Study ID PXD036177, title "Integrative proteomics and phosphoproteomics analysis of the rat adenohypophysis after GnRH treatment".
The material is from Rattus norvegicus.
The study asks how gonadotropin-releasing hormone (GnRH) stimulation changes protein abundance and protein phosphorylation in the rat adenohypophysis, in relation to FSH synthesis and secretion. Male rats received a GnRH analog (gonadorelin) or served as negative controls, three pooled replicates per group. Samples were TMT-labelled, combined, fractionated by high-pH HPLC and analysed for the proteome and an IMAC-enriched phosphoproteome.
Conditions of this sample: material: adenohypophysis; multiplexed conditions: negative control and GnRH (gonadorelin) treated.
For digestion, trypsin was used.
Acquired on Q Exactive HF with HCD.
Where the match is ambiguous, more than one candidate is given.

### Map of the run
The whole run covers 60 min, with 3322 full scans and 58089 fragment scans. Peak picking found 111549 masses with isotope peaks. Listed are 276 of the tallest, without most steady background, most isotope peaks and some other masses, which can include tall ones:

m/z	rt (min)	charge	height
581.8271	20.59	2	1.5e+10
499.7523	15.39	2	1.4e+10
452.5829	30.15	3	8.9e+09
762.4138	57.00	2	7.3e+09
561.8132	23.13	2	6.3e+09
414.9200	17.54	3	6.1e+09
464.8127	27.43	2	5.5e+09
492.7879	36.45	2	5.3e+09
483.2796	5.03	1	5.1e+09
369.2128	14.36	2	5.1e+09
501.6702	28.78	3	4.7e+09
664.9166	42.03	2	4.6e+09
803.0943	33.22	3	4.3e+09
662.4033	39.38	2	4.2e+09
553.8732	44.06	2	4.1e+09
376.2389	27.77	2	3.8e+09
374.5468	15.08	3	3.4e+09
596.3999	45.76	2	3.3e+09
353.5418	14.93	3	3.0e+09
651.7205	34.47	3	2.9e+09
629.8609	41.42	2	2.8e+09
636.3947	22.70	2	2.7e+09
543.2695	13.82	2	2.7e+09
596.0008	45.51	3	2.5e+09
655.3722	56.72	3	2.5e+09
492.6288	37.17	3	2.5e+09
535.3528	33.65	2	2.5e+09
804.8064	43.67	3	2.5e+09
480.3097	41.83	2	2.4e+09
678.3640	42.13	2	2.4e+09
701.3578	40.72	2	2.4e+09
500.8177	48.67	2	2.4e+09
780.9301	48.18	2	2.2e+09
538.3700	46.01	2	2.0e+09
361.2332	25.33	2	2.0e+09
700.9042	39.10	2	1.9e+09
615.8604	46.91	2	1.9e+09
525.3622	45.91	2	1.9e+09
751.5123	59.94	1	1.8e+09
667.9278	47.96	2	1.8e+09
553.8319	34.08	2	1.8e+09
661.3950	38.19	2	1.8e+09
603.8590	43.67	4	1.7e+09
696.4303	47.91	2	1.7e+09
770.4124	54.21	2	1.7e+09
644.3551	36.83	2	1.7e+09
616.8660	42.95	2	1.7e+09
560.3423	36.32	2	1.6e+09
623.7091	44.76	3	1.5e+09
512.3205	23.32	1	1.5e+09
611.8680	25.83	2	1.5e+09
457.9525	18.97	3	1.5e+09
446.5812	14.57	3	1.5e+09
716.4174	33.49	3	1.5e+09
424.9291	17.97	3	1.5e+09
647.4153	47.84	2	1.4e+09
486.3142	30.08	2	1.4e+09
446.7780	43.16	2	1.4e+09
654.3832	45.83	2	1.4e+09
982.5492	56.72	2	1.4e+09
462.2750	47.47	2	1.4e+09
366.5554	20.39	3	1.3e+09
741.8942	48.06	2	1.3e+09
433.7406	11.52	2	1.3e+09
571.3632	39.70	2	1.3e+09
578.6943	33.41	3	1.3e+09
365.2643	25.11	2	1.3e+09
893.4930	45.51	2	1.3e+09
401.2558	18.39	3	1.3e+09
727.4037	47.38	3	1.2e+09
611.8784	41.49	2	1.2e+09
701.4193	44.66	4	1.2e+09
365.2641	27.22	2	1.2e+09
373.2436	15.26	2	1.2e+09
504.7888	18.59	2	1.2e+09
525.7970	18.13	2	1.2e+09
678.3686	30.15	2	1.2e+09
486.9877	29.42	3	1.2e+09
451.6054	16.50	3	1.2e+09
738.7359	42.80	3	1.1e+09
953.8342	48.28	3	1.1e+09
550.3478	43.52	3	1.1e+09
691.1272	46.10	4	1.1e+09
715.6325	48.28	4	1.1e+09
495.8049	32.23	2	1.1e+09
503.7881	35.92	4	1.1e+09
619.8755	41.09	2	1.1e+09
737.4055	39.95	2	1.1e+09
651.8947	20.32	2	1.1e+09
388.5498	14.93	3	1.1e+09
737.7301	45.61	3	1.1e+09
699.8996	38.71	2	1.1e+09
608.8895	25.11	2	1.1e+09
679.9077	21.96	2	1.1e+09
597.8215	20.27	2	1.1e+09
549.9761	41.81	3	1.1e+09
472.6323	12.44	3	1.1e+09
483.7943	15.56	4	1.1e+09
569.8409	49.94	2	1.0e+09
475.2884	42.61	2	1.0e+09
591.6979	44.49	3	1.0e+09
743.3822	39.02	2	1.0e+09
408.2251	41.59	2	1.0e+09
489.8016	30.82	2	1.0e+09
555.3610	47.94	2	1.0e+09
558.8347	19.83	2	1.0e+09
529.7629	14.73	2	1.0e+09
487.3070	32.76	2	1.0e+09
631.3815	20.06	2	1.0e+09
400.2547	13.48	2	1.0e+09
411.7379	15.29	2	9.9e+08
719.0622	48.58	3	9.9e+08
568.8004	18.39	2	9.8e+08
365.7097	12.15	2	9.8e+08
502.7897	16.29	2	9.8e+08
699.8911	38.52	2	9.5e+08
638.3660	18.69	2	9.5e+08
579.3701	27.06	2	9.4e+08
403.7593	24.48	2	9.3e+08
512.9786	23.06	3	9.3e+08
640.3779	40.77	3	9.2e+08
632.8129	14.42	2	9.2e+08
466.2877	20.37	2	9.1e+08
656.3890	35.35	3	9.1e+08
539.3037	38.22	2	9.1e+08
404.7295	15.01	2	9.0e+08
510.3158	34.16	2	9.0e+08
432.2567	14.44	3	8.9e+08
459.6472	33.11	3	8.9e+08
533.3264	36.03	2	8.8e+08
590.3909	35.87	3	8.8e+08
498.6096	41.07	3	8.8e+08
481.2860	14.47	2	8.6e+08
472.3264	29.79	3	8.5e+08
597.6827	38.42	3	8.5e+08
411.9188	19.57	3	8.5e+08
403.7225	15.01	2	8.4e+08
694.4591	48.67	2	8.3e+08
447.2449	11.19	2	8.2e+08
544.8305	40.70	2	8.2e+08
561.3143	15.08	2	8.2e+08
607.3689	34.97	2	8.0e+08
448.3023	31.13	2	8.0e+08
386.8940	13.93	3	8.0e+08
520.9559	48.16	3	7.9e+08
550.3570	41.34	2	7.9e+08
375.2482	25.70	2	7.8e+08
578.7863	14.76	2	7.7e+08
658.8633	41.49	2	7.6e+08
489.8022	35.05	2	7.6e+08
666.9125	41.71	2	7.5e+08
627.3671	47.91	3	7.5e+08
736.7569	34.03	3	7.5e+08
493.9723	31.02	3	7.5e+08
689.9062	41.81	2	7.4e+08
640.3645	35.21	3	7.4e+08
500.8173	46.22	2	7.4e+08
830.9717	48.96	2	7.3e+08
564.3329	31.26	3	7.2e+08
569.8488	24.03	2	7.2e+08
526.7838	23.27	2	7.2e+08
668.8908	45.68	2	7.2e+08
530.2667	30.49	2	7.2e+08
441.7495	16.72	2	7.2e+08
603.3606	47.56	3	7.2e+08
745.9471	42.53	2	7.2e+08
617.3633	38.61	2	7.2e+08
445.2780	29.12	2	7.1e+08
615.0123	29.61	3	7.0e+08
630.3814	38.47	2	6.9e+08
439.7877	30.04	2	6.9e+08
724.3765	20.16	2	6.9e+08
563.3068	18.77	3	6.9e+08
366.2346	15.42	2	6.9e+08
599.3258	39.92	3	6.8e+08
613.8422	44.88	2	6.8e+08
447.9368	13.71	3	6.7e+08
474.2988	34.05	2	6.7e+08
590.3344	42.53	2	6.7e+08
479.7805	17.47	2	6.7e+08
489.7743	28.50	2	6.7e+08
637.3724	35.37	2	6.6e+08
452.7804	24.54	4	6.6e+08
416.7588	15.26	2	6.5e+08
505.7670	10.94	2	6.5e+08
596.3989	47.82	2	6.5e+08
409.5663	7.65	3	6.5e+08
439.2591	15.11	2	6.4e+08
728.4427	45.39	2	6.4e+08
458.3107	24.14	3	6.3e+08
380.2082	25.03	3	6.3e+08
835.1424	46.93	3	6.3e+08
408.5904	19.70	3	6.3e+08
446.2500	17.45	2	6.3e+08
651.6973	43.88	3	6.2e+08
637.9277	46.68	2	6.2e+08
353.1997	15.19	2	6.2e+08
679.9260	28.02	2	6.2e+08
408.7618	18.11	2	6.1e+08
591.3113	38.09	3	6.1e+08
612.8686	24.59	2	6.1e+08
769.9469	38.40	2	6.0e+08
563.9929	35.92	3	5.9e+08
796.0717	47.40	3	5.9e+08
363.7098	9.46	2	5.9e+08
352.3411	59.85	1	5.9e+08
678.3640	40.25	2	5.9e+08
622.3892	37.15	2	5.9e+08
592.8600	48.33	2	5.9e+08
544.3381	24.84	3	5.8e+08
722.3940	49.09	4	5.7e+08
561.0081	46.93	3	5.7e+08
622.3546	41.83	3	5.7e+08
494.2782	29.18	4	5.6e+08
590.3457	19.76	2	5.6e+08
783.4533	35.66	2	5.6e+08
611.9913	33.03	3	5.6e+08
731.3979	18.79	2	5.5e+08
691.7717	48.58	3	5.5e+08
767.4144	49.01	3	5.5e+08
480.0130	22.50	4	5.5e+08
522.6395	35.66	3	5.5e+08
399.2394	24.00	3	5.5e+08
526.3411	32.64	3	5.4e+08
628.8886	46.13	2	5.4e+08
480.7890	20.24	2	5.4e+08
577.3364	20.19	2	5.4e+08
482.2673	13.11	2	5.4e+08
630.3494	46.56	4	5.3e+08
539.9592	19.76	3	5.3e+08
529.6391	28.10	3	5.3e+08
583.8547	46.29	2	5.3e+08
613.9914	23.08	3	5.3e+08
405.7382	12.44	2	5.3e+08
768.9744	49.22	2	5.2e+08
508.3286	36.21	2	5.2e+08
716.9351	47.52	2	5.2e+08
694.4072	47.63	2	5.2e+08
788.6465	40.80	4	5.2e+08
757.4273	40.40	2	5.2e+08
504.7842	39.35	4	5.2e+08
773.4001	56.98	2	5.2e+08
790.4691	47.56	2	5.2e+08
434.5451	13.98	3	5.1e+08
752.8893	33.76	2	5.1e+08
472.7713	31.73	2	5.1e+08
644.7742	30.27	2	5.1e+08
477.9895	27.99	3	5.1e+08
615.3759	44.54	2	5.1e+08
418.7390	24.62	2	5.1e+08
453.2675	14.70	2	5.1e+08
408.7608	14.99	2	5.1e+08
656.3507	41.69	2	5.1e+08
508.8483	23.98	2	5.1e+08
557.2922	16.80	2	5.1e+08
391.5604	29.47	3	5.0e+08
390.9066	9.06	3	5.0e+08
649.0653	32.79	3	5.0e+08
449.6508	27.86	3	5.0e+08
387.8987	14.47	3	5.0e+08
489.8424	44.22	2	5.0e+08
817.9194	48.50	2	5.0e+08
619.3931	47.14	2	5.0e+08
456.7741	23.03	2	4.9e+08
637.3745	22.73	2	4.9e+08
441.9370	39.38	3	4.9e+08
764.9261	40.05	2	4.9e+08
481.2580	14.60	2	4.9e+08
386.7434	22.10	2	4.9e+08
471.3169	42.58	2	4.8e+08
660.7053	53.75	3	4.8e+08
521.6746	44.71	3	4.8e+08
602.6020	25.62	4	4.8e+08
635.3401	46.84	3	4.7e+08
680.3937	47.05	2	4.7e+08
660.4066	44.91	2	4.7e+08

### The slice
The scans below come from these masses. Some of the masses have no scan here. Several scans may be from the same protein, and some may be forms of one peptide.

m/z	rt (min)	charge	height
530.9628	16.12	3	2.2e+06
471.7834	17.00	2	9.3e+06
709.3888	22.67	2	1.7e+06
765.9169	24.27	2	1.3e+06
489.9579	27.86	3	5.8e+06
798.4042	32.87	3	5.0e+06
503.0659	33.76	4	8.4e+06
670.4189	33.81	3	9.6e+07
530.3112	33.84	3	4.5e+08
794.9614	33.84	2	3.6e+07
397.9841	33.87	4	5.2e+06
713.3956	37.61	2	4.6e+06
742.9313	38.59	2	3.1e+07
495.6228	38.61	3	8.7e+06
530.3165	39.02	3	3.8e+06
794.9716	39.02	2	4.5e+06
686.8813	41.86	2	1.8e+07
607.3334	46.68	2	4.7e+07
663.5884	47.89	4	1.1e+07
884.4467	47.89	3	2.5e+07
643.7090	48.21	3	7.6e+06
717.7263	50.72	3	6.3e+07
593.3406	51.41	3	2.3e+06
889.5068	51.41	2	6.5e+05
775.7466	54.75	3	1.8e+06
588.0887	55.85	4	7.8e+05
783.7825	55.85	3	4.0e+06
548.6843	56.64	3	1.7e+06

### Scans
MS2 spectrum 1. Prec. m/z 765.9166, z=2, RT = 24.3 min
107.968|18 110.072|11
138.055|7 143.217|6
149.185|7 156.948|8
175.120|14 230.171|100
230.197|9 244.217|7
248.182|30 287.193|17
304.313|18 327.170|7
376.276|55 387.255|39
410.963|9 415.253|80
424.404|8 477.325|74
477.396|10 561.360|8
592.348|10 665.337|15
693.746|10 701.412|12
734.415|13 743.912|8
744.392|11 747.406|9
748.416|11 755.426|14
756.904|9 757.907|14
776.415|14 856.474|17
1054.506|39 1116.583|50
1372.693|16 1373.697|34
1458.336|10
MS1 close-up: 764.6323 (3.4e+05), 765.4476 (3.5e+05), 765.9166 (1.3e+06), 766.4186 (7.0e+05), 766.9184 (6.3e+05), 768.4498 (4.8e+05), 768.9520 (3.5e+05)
Explained peaks: y1+ +K[+229.1629] (376.28), y2+ +T (477.33), y3+ +D (592.35), y4+ +Y (755.43), y5+ +T (856.47), y7+ +PY (1116.58), b1+ +[+229.1629]-G (287.19), b2+ +Q (415.25), b5+ +PYT (776.42), b7+ +YD (1054.51), a2+ (387.26), precursor-H2O++ (756.90), whole tag (230.17)
Peptide candidates:
1) [+229.1629]-GQPYTYDTK[+229.1629], probability 99%
Protein: RPA-related protein RADX (Radx, B2GV47)

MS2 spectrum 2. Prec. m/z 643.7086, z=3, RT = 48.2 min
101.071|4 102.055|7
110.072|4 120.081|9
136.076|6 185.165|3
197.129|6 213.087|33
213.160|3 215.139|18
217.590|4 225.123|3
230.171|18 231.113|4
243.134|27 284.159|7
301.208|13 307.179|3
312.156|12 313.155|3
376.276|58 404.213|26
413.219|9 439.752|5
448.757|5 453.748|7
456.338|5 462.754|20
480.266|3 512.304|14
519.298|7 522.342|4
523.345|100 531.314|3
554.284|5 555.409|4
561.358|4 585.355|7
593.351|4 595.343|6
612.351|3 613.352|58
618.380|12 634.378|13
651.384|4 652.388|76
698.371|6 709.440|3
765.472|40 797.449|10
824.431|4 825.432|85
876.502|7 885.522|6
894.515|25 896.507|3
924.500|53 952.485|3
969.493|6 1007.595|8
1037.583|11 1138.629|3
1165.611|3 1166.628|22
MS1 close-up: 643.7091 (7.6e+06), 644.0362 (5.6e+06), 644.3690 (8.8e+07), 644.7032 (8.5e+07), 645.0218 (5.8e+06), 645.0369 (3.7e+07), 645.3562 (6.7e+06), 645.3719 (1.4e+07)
Explained peaks: y1+ +K[+229.1629] (376.28), y2+ +F (523.35), y4+ +SV (709.44), b2+ +[+229.1629]-IL (456.34), b3+ +V (555.41), b6+ +N[+0.9840]SQ (885.52), immonium Q (101.07), immonium F (120.08), immonium Y (136.08), whole tag (230.17)
Peptide candidates:
1) [+229.1629]-ILVN[+0.9840]SQYTASVFK[+229.1629], probability 80%
2) [+229.1629]-ILVNSQ[+0.9840]YTASVFK[+229.1629], probability 15%
The site of the modification is ambiguous.
Protein: Alpha-1,3/1,6-mannosyltransferase ALG2 (Alg2, A6KJG8)

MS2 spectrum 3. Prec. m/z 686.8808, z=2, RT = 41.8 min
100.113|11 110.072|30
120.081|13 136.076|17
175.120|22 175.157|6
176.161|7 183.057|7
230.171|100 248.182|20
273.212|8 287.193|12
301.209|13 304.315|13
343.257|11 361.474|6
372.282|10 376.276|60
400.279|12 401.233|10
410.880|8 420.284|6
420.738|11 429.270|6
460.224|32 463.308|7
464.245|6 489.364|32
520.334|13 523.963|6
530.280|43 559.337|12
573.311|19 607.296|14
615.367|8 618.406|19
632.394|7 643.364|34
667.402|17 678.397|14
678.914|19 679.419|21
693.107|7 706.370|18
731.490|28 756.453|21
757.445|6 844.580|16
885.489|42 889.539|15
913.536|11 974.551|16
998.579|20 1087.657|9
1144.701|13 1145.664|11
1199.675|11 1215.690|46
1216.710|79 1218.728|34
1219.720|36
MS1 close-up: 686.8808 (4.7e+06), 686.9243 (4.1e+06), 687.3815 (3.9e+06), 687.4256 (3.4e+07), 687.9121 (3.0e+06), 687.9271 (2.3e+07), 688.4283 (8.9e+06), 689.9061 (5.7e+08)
Explained peaks: y1+ +K[+229.1629] (376.28), y2+ +S (463.31), y3+ +G (520.33), y4+ +F (667.40), y6+ +FV (913.54), b2+ +[+229.1629]-DD (460.22), b3+ +F (607.30), b4+ +V (706.37), immonium F (120.08), whole tag (230.17)
Peptide candidates:
1) [+229.1629]-DDFVFGSK[+229.1629], probability 99%
Protein: Similar to GPI7 (Predicted) (Pigg, A6KPG3)

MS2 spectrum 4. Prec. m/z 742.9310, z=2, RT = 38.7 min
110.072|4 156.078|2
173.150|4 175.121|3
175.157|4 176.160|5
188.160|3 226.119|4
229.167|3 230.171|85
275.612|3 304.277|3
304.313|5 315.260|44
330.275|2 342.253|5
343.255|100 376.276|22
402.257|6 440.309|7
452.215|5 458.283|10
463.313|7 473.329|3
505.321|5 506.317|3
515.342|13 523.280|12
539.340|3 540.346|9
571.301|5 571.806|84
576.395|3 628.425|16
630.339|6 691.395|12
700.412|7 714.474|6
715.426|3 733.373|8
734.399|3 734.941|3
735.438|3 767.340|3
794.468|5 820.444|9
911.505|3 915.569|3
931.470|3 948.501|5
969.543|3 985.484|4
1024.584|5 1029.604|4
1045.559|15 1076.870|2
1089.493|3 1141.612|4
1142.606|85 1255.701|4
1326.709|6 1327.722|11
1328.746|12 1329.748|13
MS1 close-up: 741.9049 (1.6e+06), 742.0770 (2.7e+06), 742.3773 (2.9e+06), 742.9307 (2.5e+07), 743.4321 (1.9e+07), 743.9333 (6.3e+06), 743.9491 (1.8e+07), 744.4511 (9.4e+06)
Explained peaks: y1+ +K[+229.1629] (376.28), y2+ +E (505.32), y3+ +W (691.40), y4+ +E (820.44), y5+ +Q (948.50), y6+ +P (1045.56), y6++ (523.28), y7+ +P (1142.61), y7++ (571.81), b1+ +[+229.1629]-L (343.26), b2+ +P (440.31), b5+ +PQE (794.47), y5-NH3+ (931.47), a1+ (315.26), internal PQ (226.12), internal PPQE (452.22), internal PPQEWE (767.34), whole tag (230.17)
Peptide candidates:
1) [+229.1629]-LPPQEWEK[+229.1629], probability 99%
Protein: Alpha-1,3/1,6-mannosyltransferase ALG2 (Alg2, A6KJG8)

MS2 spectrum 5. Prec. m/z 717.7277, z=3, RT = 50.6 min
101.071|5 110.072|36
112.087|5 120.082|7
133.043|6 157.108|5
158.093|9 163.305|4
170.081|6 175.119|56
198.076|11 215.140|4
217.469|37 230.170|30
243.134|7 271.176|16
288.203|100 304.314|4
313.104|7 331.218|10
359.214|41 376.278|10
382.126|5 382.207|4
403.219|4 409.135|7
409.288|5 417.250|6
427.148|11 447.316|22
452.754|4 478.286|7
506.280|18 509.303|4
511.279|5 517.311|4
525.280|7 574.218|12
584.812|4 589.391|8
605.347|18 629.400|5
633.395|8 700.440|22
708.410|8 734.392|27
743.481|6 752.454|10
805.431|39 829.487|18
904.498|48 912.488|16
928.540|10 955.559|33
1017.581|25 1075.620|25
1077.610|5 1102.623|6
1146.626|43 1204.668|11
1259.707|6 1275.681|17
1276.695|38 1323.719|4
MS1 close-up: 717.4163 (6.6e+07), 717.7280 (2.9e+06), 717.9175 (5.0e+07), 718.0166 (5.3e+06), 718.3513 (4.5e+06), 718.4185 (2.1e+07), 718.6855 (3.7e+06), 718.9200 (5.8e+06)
Explained peaks: y1+ +R (175.12), y4+ +LTQ (517.31), y6+ +LL (743.48), y8+ +PD (955.56), y8++ (478.29), y9+ +F (1102.62), b3+ +[+229.1629]-VLF (589.39), b4+ +Y (752.45), b5+ +C[+57.0215] (912.49), b6++ +H (525.28), y1-H2O+ (157.11), y1-NH3+ (158.09), immonium Q (101.07), immonium H (110.07), immonium R-NH3 (112.09), immonium F (120.08), immonium C(cam) (133.04), whole tag (230.17)
Peptide candidates:
1) [+229.1629]-VLFYC[+57.0215]HFPDLLLTQR, probability 99%
Protein: Alpha-1,3/1,6-mannosyltransferase ALG2 (Alg2, A6KJG8)
Likely interfering peptide: [+229.1629]-EFVEAVLELR, 2+, precursor 717.41. Ions: y2+ (288.20), b2+ (506.28), b3+ (605.35), y5+ (629.40), y6+ (700.44), b4+ (734.39), b5+ (805.43), b6+ (904.50), b7+ (1017.58), y9+ (1075.62), b8+ (1146.63), b9+ (1259.71)

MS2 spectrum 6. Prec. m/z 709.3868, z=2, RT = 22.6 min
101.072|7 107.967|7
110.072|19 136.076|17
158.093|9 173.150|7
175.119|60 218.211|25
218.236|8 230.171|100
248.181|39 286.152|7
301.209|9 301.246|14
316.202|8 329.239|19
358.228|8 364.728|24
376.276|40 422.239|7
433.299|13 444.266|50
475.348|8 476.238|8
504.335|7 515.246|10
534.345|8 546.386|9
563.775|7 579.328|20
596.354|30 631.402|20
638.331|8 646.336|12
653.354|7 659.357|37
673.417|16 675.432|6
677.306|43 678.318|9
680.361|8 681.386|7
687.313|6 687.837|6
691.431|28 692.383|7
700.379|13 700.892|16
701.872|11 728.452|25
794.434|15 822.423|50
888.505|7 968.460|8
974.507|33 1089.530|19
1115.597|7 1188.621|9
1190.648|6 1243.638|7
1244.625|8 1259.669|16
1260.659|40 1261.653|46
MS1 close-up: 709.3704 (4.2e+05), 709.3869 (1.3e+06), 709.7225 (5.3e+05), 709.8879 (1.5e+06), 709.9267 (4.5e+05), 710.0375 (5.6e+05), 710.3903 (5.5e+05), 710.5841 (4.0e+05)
Explained peaks: y1+ +R (175.12), y5+ (596.35), y8+ +SQY (974.51), y9+ +D (1089.53), b1+ +[+229.1629]-V (329.24), b2+ +D (444.27), b4+ +SQ (659.36), b5+ +Y (822.42), b8+ +PPV (1115.60), y1-NH3+ (158.09), y2-NH3+ (286.15), y5-NH3+ (579.33), a1+ (301.25), precursor-H2O++ (700.38), internal PPVQ (422.24), immonium Q (101.07), immonium Y (136.08), whole tag (230.17)
Peptide candidates:
1) [+229.1629]-VDSQYPPVQR, probability 99%
Protein: Nuclear pore complex protein Nup153 (Nup153, P49791)

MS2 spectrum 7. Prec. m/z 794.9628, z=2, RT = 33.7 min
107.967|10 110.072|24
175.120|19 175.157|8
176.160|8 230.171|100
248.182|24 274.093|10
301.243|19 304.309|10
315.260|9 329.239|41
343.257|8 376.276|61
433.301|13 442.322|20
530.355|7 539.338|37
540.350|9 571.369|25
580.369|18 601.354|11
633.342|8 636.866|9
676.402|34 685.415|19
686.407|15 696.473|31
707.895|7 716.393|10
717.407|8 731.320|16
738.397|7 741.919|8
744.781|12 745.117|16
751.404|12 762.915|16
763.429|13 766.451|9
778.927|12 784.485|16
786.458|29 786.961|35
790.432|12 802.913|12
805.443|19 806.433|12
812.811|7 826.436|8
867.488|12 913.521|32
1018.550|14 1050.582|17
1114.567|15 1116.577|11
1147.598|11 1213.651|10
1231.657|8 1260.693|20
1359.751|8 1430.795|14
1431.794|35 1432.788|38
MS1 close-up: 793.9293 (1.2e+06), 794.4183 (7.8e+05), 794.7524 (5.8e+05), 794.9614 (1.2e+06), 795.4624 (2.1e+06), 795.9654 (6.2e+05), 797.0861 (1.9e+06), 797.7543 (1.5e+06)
Explained peaks: y1+ +K[+229.1629] (376.28), y2+ +Y (539.34), y3+ +H (676.40), y4+ +E (805.44), y6+ +NV (1018.55), y7+ +E (1147.60), y8+ +L (1260.69), b1+ +[+229.1629]-V (329.24), b2+ +L (442.32), b3+ +E (571.37), b4+ +N (685.42), b5+ +V (784.49), b6+ +E (913.52), b7+ +H (1050.58), b8+ +Y (1213.65), b5-H2O+ (766.45), a1+ (301.24), precursor-NH3++ (786.46), immonium H (110.07), whole tag (230.17), precursor-NH3++ isotope (786.96)
Peptide candidates:
1) [+229.1629]-VLENVEHYK[+229.1629], probability 99%
Protein: Alpha-1,3/1,6-mannosyltransferase ALG2 (Alg2, A6KJG8)

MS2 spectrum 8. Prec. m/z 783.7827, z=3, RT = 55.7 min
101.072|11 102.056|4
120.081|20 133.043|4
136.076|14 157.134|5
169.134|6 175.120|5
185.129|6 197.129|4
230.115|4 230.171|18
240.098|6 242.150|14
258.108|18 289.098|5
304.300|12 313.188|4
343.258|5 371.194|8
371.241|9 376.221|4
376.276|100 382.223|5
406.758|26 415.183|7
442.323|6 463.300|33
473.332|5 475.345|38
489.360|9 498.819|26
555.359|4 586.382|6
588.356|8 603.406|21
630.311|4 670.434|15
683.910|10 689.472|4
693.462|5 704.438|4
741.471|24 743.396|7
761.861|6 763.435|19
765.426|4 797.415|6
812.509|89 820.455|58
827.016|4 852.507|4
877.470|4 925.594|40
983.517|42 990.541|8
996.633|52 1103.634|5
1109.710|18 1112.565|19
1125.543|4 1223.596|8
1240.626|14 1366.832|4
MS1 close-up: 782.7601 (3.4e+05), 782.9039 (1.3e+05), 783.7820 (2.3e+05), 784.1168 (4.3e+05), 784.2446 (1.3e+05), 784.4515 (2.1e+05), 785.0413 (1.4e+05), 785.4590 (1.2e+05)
Explained peaks: y1+ +K[+229.1629] (376.28), y2+ +V (475.35), y3+ +Q (603.41), y4+ +C[+57.0215] (763.44), y4++ (382.22), y5+ +G (820.46), y6+ +Y (983.52), y7+ +E (1112.57), y8+ +Q (1240.63), b1+ +[+229.1629]-L (343.26), b2+ +V (442.32), b4+ +LD (670.43), b5+ +A (741.47), b6+ +A (812.51), b7+ +L (925.59), b8+ +A (996.63), b9+ +L (1109.71), b11+ +QE (1366.83), y3-NH3+ (586.38), y8-NH3+ (1223.60), internal AL-CO (157.13), internal AL (185.13), internal QE-CO (230.12), internal QE-H2O (240.10), internal LQ (242.15), internal QE (258.11), internal C[+57.0215]Q (289.10), internal ALQ (313.19), internal LQE (371.19), immonium Q (101.07), immonium E (102.06), immonium C(cam) (133.04), immonium Y (136.08), whole tag (230.17)
Peptide candidates:
1) [+229.1629]-LVLDAALALQEYGC[+57.0215]QVK[+229.1629], probability 99%
Protein: Alpha-1,3/1,6-mannosyltransferase ALG2 (Alg2, A6KJG8)

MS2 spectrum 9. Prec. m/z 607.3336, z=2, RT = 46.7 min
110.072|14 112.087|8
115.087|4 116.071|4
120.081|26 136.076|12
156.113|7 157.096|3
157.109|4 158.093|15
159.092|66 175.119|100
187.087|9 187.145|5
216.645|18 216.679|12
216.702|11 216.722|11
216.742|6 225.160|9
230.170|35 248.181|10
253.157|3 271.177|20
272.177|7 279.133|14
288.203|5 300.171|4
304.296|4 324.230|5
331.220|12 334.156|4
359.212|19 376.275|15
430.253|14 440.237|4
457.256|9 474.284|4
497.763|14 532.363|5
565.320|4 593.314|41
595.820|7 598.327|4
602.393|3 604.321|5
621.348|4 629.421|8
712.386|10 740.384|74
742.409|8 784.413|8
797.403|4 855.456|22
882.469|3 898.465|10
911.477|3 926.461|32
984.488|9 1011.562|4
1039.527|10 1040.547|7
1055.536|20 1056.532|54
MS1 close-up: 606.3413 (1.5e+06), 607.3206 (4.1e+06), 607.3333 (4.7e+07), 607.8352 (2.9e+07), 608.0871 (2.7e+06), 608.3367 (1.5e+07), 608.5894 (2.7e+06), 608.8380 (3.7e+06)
Explained peaks: y1+ +R (175.12), y2+ +L (288.20), y3+ +W (474.28), y4+ +F (621.35), y5+ +Y (784.41), y6+ +A (855.46), b1+ +[+229.1629]-E (359.21), b2+ +A (430.25), b3+ +Y (593.31), b4+ +F (740.38), b5+ +W (926.46), y1-H2O+ (157.11), y1-NH3+ (158.09), y2-NH3+ (271.18), y3-NH3+ (457.26), y4-NH3+ (604.32), a1+ (331.22), a3+ (565.32), a4+ (712.39), a5+ (898.47), precursor-H2O++ (598.33), internal WL-CO (272.18), internal WL (300.17), internal FW (334.16), immonium R-NH3 (112.09), immonium F (120.08), immonium Y (136.08), immonium W (159.09), whole tag (230.17)
Peptide candidates:
1) [+229.1629]-EAYFWLR, probability 99%
Protein: dolichyl-diphosphooligosaccharide--protein glycotransferase (Stt3b, A0ABK0L9F4)

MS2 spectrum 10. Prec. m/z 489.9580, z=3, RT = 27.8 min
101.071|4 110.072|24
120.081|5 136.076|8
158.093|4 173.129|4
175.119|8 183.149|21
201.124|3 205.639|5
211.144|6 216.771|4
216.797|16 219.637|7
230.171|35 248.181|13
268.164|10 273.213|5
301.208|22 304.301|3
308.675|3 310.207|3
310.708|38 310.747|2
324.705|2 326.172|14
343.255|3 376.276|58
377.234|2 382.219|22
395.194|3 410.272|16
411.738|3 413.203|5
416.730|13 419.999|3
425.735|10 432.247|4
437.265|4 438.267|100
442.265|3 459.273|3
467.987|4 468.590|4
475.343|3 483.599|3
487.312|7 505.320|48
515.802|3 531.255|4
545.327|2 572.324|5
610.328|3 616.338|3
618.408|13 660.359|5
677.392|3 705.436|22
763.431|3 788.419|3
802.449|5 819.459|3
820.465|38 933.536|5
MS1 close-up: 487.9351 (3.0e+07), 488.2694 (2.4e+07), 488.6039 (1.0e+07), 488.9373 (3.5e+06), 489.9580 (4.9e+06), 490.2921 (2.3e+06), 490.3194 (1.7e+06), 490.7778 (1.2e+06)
Explained peaks: y1+ +K[+229.1629] (376.28), y2+ +E (505.32), y3+ +L (618.41), y4+ +S (705.44), y5+ +D (820.47), y7++ +PL (515.80), b1+ +[+229.1629]-A (301.21), b2+ +H (438.27), b2++ (219.64), b3++ +P (268.16), b4++ +L (324.71), b5+ +D (763.43), b5++ (382.22), b6++ +S (425.74), y2-H2O+ (487.31), y5-H2O+ (802.45), b6-H2O++ (416.73), a1+ (273.21), a2+ (410.27), internal SL-CO (173.13), internal PL-CO (183.15), internal SL (201.12), internal PL (211.14), internal PLD (326.17), internal PLDS (413.20), immonium H (110.07), whole tag (230.17)
Peptide candidates:
1) [+229.1629]-AHPLDSLEK[+229.1629], probability 99%
Protein: Rab GTPase-binding effector protein 2 (Rabep2, Q62835)

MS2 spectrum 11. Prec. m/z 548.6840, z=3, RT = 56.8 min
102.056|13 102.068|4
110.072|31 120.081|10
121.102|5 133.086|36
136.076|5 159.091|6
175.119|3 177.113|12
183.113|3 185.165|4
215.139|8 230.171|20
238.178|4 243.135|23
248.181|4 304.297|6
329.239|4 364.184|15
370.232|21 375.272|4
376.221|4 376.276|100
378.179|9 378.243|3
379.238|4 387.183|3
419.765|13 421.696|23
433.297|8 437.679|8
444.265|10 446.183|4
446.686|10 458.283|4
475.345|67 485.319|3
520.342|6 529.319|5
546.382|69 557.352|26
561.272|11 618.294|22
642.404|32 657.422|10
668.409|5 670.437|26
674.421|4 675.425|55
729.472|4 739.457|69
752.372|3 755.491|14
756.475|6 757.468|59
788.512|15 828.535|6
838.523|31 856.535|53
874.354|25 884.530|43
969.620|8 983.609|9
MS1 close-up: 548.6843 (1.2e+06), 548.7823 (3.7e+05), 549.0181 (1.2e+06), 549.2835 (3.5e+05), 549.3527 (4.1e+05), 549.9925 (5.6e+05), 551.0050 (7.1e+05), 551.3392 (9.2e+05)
Explained peaks: y1+ +K[+229.1629] (376.28), y2+ +V (475.35), y2++ (238.18), y3+ +A (546.38), y4+ +E (675.43), y5+ +L (788.51), b1+ +[+229.1629]-V (329.24), b2+ +N[+0.9840] (444.27), b3+ +L (557.35), b4+ +L (670.44), b5+ +S (757.47), b6+ +V (856.54), b7+ +L (969.62), b5-H2O+ (739.46), b6-H2O+ (838.52), a5+ (729.47), a6+ (828.54), internal LE-CO (215.14), internal LE (243.14), immonium E (102.06), whole tag (230.17)
Peptide candidates:
1) [+229.1629]-VN[+0.9840]LLSVLEAVK[+229.1629], probability 99%
Protein: Peroxiredoxin-like 2A (Prxl2a, Q6AXX6)

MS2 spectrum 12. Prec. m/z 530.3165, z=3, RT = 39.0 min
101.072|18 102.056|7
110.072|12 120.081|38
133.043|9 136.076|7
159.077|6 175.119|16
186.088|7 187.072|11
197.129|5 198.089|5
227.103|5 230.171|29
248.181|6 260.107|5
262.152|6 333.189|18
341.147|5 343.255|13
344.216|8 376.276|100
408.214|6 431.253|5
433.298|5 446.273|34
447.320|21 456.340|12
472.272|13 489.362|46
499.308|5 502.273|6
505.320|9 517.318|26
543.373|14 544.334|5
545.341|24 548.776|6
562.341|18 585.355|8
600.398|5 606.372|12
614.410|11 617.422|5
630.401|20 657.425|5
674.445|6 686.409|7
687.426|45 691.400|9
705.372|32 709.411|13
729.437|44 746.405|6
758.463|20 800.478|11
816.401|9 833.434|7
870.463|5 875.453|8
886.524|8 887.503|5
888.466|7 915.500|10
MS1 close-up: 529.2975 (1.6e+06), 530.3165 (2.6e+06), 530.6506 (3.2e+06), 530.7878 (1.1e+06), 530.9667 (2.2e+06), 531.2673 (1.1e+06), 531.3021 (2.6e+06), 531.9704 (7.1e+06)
Explained peaks: y1+ +K[+229.1629] (376.28), y2+ +I (489.36), y3+ +Q (617.42), y4+ +G (674.45), b1+ +[+229.1629]-L (343.26), b2+ +L (456.34), b3+ +S (543.37), b4+ +A (614.41), b5+ +D (729.44), b6+ +A (800.48), b7+ +D (915.50), y3-NH3+ (600.40), a7+ (887.50), immonium Q (101.07), whole tag (230.17)
Peptide candidates:
1) [+229.1629]-LLSADADGQIK[+229.1629], probability 99%
Protein: Mediator of RNA polymerase II transcription subunit 16 (Med16, A6K8V2)

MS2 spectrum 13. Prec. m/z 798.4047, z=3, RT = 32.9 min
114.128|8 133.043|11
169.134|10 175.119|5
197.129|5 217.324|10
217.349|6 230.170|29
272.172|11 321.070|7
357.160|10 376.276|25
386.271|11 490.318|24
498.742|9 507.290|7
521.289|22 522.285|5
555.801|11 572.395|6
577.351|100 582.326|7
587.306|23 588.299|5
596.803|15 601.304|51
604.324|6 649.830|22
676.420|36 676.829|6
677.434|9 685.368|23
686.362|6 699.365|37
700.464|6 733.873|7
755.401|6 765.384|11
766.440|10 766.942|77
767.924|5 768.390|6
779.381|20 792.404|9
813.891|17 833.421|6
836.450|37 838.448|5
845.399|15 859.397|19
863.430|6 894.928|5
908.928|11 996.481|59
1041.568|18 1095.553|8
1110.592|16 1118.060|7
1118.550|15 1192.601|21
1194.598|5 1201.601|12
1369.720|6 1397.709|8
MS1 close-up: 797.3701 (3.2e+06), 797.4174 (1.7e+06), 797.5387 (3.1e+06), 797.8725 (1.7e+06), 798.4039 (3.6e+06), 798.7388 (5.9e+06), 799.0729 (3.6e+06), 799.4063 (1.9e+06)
Explained peaks: y1+ +K[+229.1629] (376.28), y2+ +N (490.32), y3+ +S (577.35), y4+ +V (676.42), y5+ +C[+57.0215] (836.45), y6+ +C[+57.0215] (996.48), y6++ (498.74), y7+ +V (1095.55), y8+ +P (1192.60), y8++ (596.80), b1+ +[+229.1629]-R (386.27), b7+ (1041.57), b7++ (521.29), b8+ +C[+57.0215] (1201.60), b8++ (601.30), b9++ +P (649.83), b10+ +V (1397.71), b10++ (699.37), b11++ +C[+57.0215] (779.38), b12++ +C[+57.0215] (859.40), b13++ +V (908.93), a10+ (1369.72), precursor-H2O+++ (792.40), internal PV-CO (169.13), internal PV (197.13), internal C[+57.0215]C[+57.0215] (321.07), internal C[+57.0215]PV (357.16), immonium C(cam) (133.04), whole tag (230.17)
Peptide candidates:
1) [+229.1629]-RPVGSWEC[+57.0215]PVC[+57.0215]C[+57.0215]VSNK[+229.1629], probability 99%
Protein: Nuclear pore complex protein Nup153 (Nup153, P49791)

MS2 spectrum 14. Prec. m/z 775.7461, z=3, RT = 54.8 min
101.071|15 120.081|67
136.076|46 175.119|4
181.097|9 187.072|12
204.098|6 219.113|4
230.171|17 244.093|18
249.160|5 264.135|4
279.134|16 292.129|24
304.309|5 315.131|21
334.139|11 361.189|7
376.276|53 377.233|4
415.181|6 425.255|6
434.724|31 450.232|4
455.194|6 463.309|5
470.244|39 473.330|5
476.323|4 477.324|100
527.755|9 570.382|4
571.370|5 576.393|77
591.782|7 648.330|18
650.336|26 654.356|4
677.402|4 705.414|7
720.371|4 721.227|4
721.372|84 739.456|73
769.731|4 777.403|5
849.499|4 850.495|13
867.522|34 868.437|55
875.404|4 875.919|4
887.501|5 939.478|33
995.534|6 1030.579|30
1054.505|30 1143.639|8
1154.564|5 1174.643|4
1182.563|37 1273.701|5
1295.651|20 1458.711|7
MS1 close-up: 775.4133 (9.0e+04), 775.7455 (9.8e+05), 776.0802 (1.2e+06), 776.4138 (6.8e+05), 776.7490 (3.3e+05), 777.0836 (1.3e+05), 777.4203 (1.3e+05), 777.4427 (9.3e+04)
Explained peaks: y1+ +K[+229.1629] (376.28), y2+ +T (477.32), y3+ +V (576.39), y4+ +Y (739.46), y5+ +Q (867.52), y6+ +Y (1030.58), b4+ (650.34), b5+ +A (721.37), b6+ +F (868.44), b7+ +A (939.48), b8+ +D (1054.51), b9+ +Q (1182.56), b10+ +L (1295.65), b11+ +Y (1458.71), y5-H2O+ (849.50), y5-NH3+ (850.50), y5-H2O++ (425.26), a9+ (1154.56), internal AD (187.07), internal AF (219.11), internal DQ (244.09), internal YQ-CO (264.14), internal YQ (292.13), internal ADQ (315.13), internal DAF (334.14), internal YQY (455.19), immonium Q (101.07), immonium F (120.08), immonium Y (136.08), whole tag (230.17)
Peptide candidates:
1) [+229.1629]-FSADAFADQLYQYVTK[+229.1629], probability 99%
Protein: Alpha-1,3/1,6-mannosyltransferase ALG2 (Alg2, A6KJG8)

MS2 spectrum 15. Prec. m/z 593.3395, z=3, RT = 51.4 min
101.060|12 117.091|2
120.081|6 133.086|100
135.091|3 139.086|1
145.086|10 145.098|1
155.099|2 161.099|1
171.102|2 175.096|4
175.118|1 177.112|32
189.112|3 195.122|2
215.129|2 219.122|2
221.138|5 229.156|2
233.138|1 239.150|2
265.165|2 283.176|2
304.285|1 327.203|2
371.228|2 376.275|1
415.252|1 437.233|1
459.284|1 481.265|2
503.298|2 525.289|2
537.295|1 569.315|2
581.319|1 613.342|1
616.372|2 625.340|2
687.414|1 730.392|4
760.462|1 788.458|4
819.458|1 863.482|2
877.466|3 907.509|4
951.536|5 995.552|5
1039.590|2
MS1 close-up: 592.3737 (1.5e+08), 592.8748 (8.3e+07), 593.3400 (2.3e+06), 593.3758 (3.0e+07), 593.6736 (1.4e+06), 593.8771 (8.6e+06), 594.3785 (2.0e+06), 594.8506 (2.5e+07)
Explained peaks: y1+ +R (175.12), y4+ +SLQ (503.30), y5+ +L (616.37), y6+ +A (687.41), y7+ +T (788.46), y11++ (625.34), b5+ (730.39), b6+ +F (877.47), immonium F (120.08)
Peptide candidates:
1) [+229.1629]-EAVSNFLTALSLQR, probability 90%
Protein: PEX5-related protein (Pex5l, Q925N3)

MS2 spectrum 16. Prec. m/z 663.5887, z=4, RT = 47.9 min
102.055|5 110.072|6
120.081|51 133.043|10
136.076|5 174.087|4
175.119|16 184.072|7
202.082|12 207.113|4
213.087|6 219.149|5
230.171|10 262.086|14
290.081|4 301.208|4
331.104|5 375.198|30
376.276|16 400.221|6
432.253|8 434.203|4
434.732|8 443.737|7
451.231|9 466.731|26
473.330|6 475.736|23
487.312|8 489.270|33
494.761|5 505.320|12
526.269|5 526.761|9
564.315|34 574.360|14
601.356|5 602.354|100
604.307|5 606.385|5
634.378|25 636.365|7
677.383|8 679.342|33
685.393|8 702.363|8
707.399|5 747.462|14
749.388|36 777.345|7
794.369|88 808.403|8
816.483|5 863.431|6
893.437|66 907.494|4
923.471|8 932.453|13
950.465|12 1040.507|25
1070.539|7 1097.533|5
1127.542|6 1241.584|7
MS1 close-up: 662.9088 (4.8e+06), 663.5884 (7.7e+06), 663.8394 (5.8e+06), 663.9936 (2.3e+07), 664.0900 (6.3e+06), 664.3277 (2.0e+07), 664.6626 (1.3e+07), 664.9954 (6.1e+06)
Explained peaks: y1+ +K[+229.1629] (376.28), y2+ +E (505.32), y3+ +M (636.37), y4+ +A (707.40), y6+ +SE (923.47), y7+ +F (1070.54), y8++ +H (604.31), y10++ +PV (702.36), y12++ +PD (808.40), b3+ +[+229.1629]-VTG (487.31), b4+ +F (634.38), b5+ +L (747.46), b6+ +C[+57.0215] (907.49), y7-H2O++ (526.76), a4+ (606.39), immonium E (102.06), immonium H (110.07), immonium F (120.08), immonium C(cam) (133.04), whole tag (230.17)
Peptide candidates:
1) [+229.1629]-VTGFLC[+57.0215]EPDPVHFSEAMEK[+229.1629], probability 99%
Protein: Alpha-1,3/1,6-mannosyltransferase ALG2 (Alg2, A6KJG8)

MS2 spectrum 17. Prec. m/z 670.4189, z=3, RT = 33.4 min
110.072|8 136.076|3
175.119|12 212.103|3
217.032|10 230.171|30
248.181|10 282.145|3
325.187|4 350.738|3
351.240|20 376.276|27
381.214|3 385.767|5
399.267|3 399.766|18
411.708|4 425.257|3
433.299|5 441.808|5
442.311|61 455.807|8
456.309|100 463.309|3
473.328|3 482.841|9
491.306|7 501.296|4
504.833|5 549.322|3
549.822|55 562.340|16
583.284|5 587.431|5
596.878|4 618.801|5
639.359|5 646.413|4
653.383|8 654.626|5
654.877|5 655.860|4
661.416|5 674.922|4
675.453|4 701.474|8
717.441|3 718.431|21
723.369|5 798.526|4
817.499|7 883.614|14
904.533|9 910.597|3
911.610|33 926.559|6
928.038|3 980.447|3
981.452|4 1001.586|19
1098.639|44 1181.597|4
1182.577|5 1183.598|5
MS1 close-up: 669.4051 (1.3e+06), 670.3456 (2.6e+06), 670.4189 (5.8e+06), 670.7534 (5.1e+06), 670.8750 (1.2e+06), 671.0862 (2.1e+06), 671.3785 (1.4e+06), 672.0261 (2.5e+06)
Explained peaks: y1+ +K[+229.1629] (376.28), y2+ +D (491.31), y3+ +A (562.34), y4+ +V (661.42), y5+ +G (718.43), y6+ +V (817.50), y7+ +S (904.53), y8+ +P (1001.59), y8++ (501.30), y9+ +P (1098.64), y9++ (549.82), b1+ +[+229.1629]-K[+229.1629] (587.43), b2+ +N (701.47), b2++ (351.24), b3+ +P (798.53), b3++ (399.77), b4+ +L (911.61), b4++ (456.31), b5++ +P (504.83), b7++ +PS (596.88), b8++ +V (646.41), b9++ +G (674.92), a4+ (883.61), internal NP (212.10), internal PPS (282.15), internal NPL (325.19), internal PPSV (381.21), whole tag (230.17)
Peptide candidates:
1) [+229.1629]-K[+229.1629]NPLPPSVGVADK[+229.1629], probability 99%
Protein: SERPINE1 mRNA-binding protein 1 (Serbp1, Q6AXS5)

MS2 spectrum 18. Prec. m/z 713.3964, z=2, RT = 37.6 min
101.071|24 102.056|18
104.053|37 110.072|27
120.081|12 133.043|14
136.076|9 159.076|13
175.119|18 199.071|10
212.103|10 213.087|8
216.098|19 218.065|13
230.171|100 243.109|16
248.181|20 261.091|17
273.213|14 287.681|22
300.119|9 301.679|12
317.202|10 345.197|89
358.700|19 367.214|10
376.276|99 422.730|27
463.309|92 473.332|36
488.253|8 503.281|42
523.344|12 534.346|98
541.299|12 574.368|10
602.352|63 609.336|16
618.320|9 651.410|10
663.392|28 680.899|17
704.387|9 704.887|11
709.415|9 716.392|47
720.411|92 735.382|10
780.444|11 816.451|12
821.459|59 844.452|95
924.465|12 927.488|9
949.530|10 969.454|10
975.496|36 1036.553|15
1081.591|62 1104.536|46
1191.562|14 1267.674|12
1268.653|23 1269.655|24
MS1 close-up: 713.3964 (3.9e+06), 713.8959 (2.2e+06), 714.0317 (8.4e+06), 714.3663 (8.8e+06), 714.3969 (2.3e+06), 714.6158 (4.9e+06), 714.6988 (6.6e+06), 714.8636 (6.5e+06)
Explained peaks: y1+ +K[+229.1629] (376.28), y2+ +F (523.34), y3+ +Q (651.41), y4+ +E (780.44), y7+ +PGF (1081.59), y7++ (541.30), b1+ +[+229.1629]-D (345.20), a1+ (317.20), precursor-H2O++ (704.39), precursor-NH3++ (704.89), immonium Q (101.07), immonium E (102.06), immonium F (120.08), whole tag (230.17)
Peptide candidates:
1) [+229.1629]-DPGFEQFK[+229.1629], probability 99%
Protein: Similar to GPI7 (Predicted) (Pigg, A6KPG3)
Likely interfering peptide: [+229.1629]-SWVNQMESQTGEASK[+229.1629], 3+, precursor 714.03. Ions: y2+ (463.31), b2+ (503.28), y3+ (534.35), b3+ (602.35), y4+ (663.39), b4+ (716.39), y5+ (720.41), y6+ (821.46), b5+ (844.45), b6+ (975.50), y8+ (1036.55), b7+ (1104.54), b8+ (1191.56)

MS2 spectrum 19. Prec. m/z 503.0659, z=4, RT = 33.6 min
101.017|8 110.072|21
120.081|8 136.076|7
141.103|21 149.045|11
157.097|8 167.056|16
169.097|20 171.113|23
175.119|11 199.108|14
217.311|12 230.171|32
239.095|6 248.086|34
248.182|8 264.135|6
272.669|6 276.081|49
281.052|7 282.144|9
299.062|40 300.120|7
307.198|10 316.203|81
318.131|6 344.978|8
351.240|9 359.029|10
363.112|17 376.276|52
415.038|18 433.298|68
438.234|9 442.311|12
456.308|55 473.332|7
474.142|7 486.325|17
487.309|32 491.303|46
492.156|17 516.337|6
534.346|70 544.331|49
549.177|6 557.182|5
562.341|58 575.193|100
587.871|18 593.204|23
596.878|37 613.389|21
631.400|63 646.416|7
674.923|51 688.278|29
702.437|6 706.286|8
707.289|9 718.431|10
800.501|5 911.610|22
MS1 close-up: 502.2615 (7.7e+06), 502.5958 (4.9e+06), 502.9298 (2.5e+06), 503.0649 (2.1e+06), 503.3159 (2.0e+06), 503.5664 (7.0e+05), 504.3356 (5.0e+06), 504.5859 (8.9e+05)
Same neutral mass as scan 17, in a different charge state and at about the same time. Shared peaks include that scan's b4++, b7++, b8++, b9++, y1+, y2+, y3+ and y5+.
Explained peaks: y1+ +K[+229.1629] (376.28), y2+ +D (491.30), y3+ +A (562.34), y5+ +GV (718.43), b2++ +[+229.1629]-K[+229.1629]N (351.24), b4+ +PL (911.61), b4++ (456.31), b7++ +PPS (596.88), b8++ +V (646.42), b9++ +G (674.92), y3-H2O+ (544.33), y3-H2O++ (272.67), b7-H2O++ (587.87), internal PPS-H2O (264.14), internal PPS (282.14), internal PPSVG (438.23), whole tag (230.17)
Peptide candidates:
1) [+229.1629]-K[+229.1629]NPLPPSVGVADK[+229.1629], probability 99%
Protein: SERPINE1 mRNA-binding protein 1 (Serbp1, Q6AXS5)

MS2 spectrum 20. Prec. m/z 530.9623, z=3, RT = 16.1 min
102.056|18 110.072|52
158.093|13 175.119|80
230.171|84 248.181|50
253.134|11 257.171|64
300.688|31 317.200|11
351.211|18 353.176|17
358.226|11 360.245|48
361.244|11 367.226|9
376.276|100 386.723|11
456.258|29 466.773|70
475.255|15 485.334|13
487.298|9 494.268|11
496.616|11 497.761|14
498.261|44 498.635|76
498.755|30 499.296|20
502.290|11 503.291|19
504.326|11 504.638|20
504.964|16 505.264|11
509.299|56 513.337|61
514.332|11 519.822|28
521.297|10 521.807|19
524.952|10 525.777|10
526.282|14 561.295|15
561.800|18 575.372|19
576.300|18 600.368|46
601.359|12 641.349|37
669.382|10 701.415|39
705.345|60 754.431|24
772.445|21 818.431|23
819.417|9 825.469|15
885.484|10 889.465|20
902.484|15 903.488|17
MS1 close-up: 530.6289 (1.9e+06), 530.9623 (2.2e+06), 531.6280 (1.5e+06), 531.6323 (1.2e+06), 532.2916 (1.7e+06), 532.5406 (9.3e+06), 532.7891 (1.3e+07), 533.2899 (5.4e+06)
Explained peaks: y1+ +K[+229.1629] (376.28), y2+ +H (513.34), y2++ (257.17), y3+ +S (600.37), y3++ (300.69), y4+ +T (701.42), y4++ (351.21), y5+ +A (772.45), b1+ +[+229.1629]-Q (358.23), b2+ +M[+15.9949] (505.26), b3+ +A (576.30), b4+ +E (705.35), b5+ +L (818.43), b6+ +A (889.47), b4-CH4SO+ (641.35), b5-CH4SO+ (754.43), b6-CH4SO+ (825.47), precursor-CH4SO+++ (509.30), precursor-NH3+++ (524.95), immonium E (102.06), immonium H (110.07), whole tag (230.17)
Peptide candidates:
1) [+229.1629]-QM[+15.9949]AELATSHK[+229.1629] as its M+1 isotope, probability 99%
Protein: Rab GTPase-binding effector protein 2 (Rabep2, Q62835)

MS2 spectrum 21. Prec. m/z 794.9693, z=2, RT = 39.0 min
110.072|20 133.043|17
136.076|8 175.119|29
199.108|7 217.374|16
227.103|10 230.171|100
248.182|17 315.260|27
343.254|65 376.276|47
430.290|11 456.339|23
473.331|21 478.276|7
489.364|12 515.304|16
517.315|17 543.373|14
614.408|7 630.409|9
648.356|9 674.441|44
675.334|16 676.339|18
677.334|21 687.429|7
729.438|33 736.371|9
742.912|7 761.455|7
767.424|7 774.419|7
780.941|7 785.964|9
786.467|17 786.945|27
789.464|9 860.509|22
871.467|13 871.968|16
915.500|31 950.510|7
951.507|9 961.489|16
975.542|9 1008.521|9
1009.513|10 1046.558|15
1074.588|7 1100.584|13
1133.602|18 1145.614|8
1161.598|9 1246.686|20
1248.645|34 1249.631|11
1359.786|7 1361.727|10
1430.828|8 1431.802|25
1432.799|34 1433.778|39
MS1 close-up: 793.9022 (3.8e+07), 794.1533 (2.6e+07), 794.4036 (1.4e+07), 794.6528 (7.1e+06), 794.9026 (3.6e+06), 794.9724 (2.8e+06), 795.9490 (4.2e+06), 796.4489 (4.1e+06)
The same neutral mass as scan 12, at another charge and at about the same time. Shared peaks include that scan's b2+, b3+, b4+, b5+, b7+, y1+, y2+ and y4+.
Explained peaks: y1+ +K[+229.1629] (376.28), y2+ +I (489.36), y4+ +GQ (674.44), y5+ +D (789.46), y6+ +A (860.51), y7+ +D (975.54), y8+ +A (1046.56), y9+ +S (1133.60), y10+ +L (1246.69), b1+ +[+229.1629]-L (343.25), b2+ +L (456.34), b3+ +S (543.37), b4+ +A (614.41), b5+ +D (729.44), b7+ +AD (915.50), b9+ +GQ (1100.58), a1+ (315.26), precursor-H2O++ (785.96), precursor-NH3++ (786.47), whole tag (230.17)
Peptide candidates:
1) [+229.1629]-LLSADADGQIK[+229.1629], probability 99%
Protein: Mediator of RNA polymerase II transcription subunit 16 (Med16, A6K8V2)

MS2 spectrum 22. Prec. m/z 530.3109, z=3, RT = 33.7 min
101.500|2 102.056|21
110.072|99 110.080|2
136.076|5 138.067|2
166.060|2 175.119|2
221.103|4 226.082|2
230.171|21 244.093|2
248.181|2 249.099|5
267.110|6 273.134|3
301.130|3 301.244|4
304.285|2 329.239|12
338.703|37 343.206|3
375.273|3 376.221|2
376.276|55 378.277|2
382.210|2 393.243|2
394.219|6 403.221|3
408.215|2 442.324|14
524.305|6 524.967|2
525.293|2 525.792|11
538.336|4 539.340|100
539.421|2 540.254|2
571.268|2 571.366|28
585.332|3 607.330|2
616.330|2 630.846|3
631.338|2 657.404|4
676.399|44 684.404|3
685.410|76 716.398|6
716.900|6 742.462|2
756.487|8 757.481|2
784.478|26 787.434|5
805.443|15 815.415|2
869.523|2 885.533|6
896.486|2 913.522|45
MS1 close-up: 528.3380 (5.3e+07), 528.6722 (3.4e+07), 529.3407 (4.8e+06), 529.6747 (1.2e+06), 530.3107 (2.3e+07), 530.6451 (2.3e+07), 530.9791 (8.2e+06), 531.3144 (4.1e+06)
Same neutral mass as scan 7, in a different charge state and at about the same time. Shared peaks include that scan's b3+, b4+, b5+, b6+, y1+, y2+, y3+ and y4+.
Explained peaks: y1+ +K[+229.1629] (376.28), y2+ +Y (539.34), y3+ +H (676.40), y3++ (338.70), y4+ +E (805.44), y4++ (403.22), y8++ (630.85), b1+ +[+229.1629]-V (329.24), b2+ +L (442.32), b3+ +E (571.37), b4+ +N (685.41), b5+ +V (784.48), b6+ +E (913.52), b7++ +H (525.79), b8++ +Y (607.33), y4-H2O+ (787.43), y4-H2O++ (394.22), b6-NH3+ (896.49), a1+ (301.24), a5+ (756.49), precursor-H2O+++ (524.31), internal EN-H2O (226.08), internal EN (244.09), internal EH-H2O (249.10), internal EH (267.11), internal HY-CO (273.13), internal HY (301.13), immonium E (102.06), immonium H (110.07), immonium Y (136.08), whole tag (230.17)
Peptide candidates:
1) [+229.1629]-VLENVEHYK[+229.1629], probability 99%
Protein: Alpha-1,3/1,6-mannosyltransferase ALG2 (Alg2, A6KJG8)

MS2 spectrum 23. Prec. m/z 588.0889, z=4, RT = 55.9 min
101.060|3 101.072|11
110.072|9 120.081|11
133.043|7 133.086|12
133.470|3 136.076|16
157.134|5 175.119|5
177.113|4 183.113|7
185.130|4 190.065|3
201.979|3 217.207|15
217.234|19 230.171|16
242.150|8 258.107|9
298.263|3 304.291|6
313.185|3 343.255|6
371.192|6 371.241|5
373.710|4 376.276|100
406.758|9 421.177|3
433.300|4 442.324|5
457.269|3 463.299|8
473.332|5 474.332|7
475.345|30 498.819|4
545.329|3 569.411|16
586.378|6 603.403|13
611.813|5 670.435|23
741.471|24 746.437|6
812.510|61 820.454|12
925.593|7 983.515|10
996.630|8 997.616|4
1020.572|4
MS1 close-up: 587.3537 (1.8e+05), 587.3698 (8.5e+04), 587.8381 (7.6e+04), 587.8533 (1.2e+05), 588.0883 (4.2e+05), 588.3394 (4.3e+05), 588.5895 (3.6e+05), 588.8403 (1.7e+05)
The same neutral mass as scan 8, at another charge and at about the same time. Recurring here: scan 8's b6+, b7+, b8+, y1+, y2+, y3+, y5+ and y6+.
Explained peaks: y1+ +K[+229.1629] (376.28), y2+ +V (475.35), y3+ +Q (603.40), y5+ +GC[+57.0215] (820.45), y6+ +Y (983.52), b1+ +[+229.1629]-L (343.26), b2+ +V (442.32), b4+ +LD (670.44), b5+ +A (741.47), b6+ +A (812.51), b7+ +L (925.59), b8+ +A (996.63), y3-NH3+ (586.38), y4-NH3++ (373.71), y8-H2O++ (611.81), internal AL-CO (157.13), internal AL (185.13), internal LQ (242.15), internal QE (258.11), internal ALQ (313.19), internal LQE (371.19), immonium Q (101.07), immonium C(cam) (133.04), immonium Y (136.08), whole tag (230.17)
Peptide candidates:
1) [+229.1629]-LVLDAALALQEYGC[+57.0215]QVK[+229.1629], probability 99%
Protein: Alpha-1,3/1,6-mannosyltransferase ALG2 (Alg2, A6KJG8)

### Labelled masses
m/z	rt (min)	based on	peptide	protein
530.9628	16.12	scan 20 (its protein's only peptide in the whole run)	[+229.1629]-QM[+15.9949]AELATSHK[+229.1629] as its M+1 isotope	Rabep2 (rests on one peptide)
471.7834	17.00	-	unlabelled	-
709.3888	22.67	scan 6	[+229.1629]-VDSQYPPVQR	Nup153
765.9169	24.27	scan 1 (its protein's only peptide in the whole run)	[+229.1629]-GQPYTYDTK[+229.1629]	Radx (rests on one peptide)
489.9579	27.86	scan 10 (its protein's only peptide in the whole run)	[+229.1629]-AHPLDSLEK[+229.1629]	Rabep2 (rests on one peptide)
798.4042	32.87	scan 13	[+229.1629]-RPVGSWEC[+57.0215]PVC[+57.0215]C[+57.0215]VSNK[+229.1629]	Nup153
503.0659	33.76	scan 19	[+229.1629]-K[+229.1629]NPLPPSVGVADK[+229.1629]	Serbp1
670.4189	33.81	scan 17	[+229.1629]-K[+229.1629]NPLPPSVGVADK[+229.1629]	Serbp1
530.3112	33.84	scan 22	[+229.1629]-VLENVEHYK[+229.1629]	Alg2
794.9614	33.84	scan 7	[+229.1629]-VLENVEHYK[+229.1629]	Alg2
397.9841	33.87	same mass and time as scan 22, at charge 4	[+229.1629]-VLENVEHYK[+229.1629]	Alg2
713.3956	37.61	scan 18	[+229.1629]-DPGFEQFK[+229.1629]	Pigg
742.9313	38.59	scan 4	[+229.1629]-LPPQEWEK[+229.1629]	Alg2
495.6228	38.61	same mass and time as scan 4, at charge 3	[+229.1629]-LPPQEWEK[+229.1629]	Alg2
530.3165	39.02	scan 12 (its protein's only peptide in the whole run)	[+229.1629]-LLSADADGQIK[+229.1629]	Med16 (rests on one peptide)
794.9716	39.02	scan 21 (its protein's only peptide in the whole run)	[+229.1629]-LLSADADGQIK[+229.1629]	Med16 (rests on one peptide)
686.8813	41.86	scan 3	[+229.1629]-DDFVFGSK[+229.1629]	Pigg
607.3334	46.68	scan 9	[+229.1629]-EAYFWLR	Stt3b
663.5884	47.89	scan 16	[+229.1629]-VTGFLC[+57.0215]EPDPVHFSEAMEK[+229.1629]	Alg2
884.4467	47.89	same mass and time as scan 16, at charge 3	[+229.1629]-VTGFLC[+57.0215]EPDPVHFSEAMEK[+229.1629]	Alg2
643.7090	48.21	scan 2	[+229.1629]-ILVN[+0.9840]SQYTASVFK[+229.1629] (site uncertain)	Alg2
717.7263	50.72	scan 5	[+229.1629]-VLFYC[+57.0215]HFPDLLLTQR	Alg2
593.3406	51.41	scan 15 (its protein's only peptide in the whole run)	[+229.1629]-EAVSNFLTALSLQR	Pex5l (rests on one peptide)
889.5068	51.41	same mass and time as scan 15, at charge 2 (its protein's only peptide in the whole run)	[+229.1629]-EAVSNFLTALSLQR	Pex5l (rests on one peptide)
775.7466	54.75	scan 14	[+229.1629]-FSADAFADQLYQYVTK[+229.1629]	Alg2
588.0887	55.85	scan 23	[+229.1629]-LVLDAALALQEYGC[+57.0215]QVK[+229.1629]	Alg2
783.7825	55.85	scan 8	[+229.1629]-LVLDAALALQEYGC[+57.0215]QVK[+229.1629]	Alg2
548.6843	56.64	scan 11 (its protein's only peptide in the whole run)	[+229.1629]-VN[+0.9840]LLSVLEAVK[+229.1629]	Prxl2a (rests on one peptide)

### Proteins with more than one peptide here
- Scans 2, 4, 5, 7, 8, 14, 16, 22 and 23: 7 peptides of Alpha-1,3/1,6-mannosyltransferase ALG2 (Alg2, A6KJG8). These scans cover residues 32-48, 133-147, 173-185, 254-261, 274-282, 357-375 and 398-413 of its 415 residues.
- Scans 3 and 18: 2 peptides of Similar to GPI7 (Predicted) (Pigg, A6KPG3). These scans cover residues 78-85 and 410-417 of its 1013 residues.
- Scans 6 and 13: 2 peptides of Nuclear pore complex protein Nup153 (Nup153, P49791). These scans cover residues 358-367 and 788-803 of its 1468 residues.
- Scans 10 and 20: 2 peptides of Rab GTPase-binding effector protein 2 (Rabep2, Q62835). These scans cover residues 119-127 and 347-356 of its 554 residues.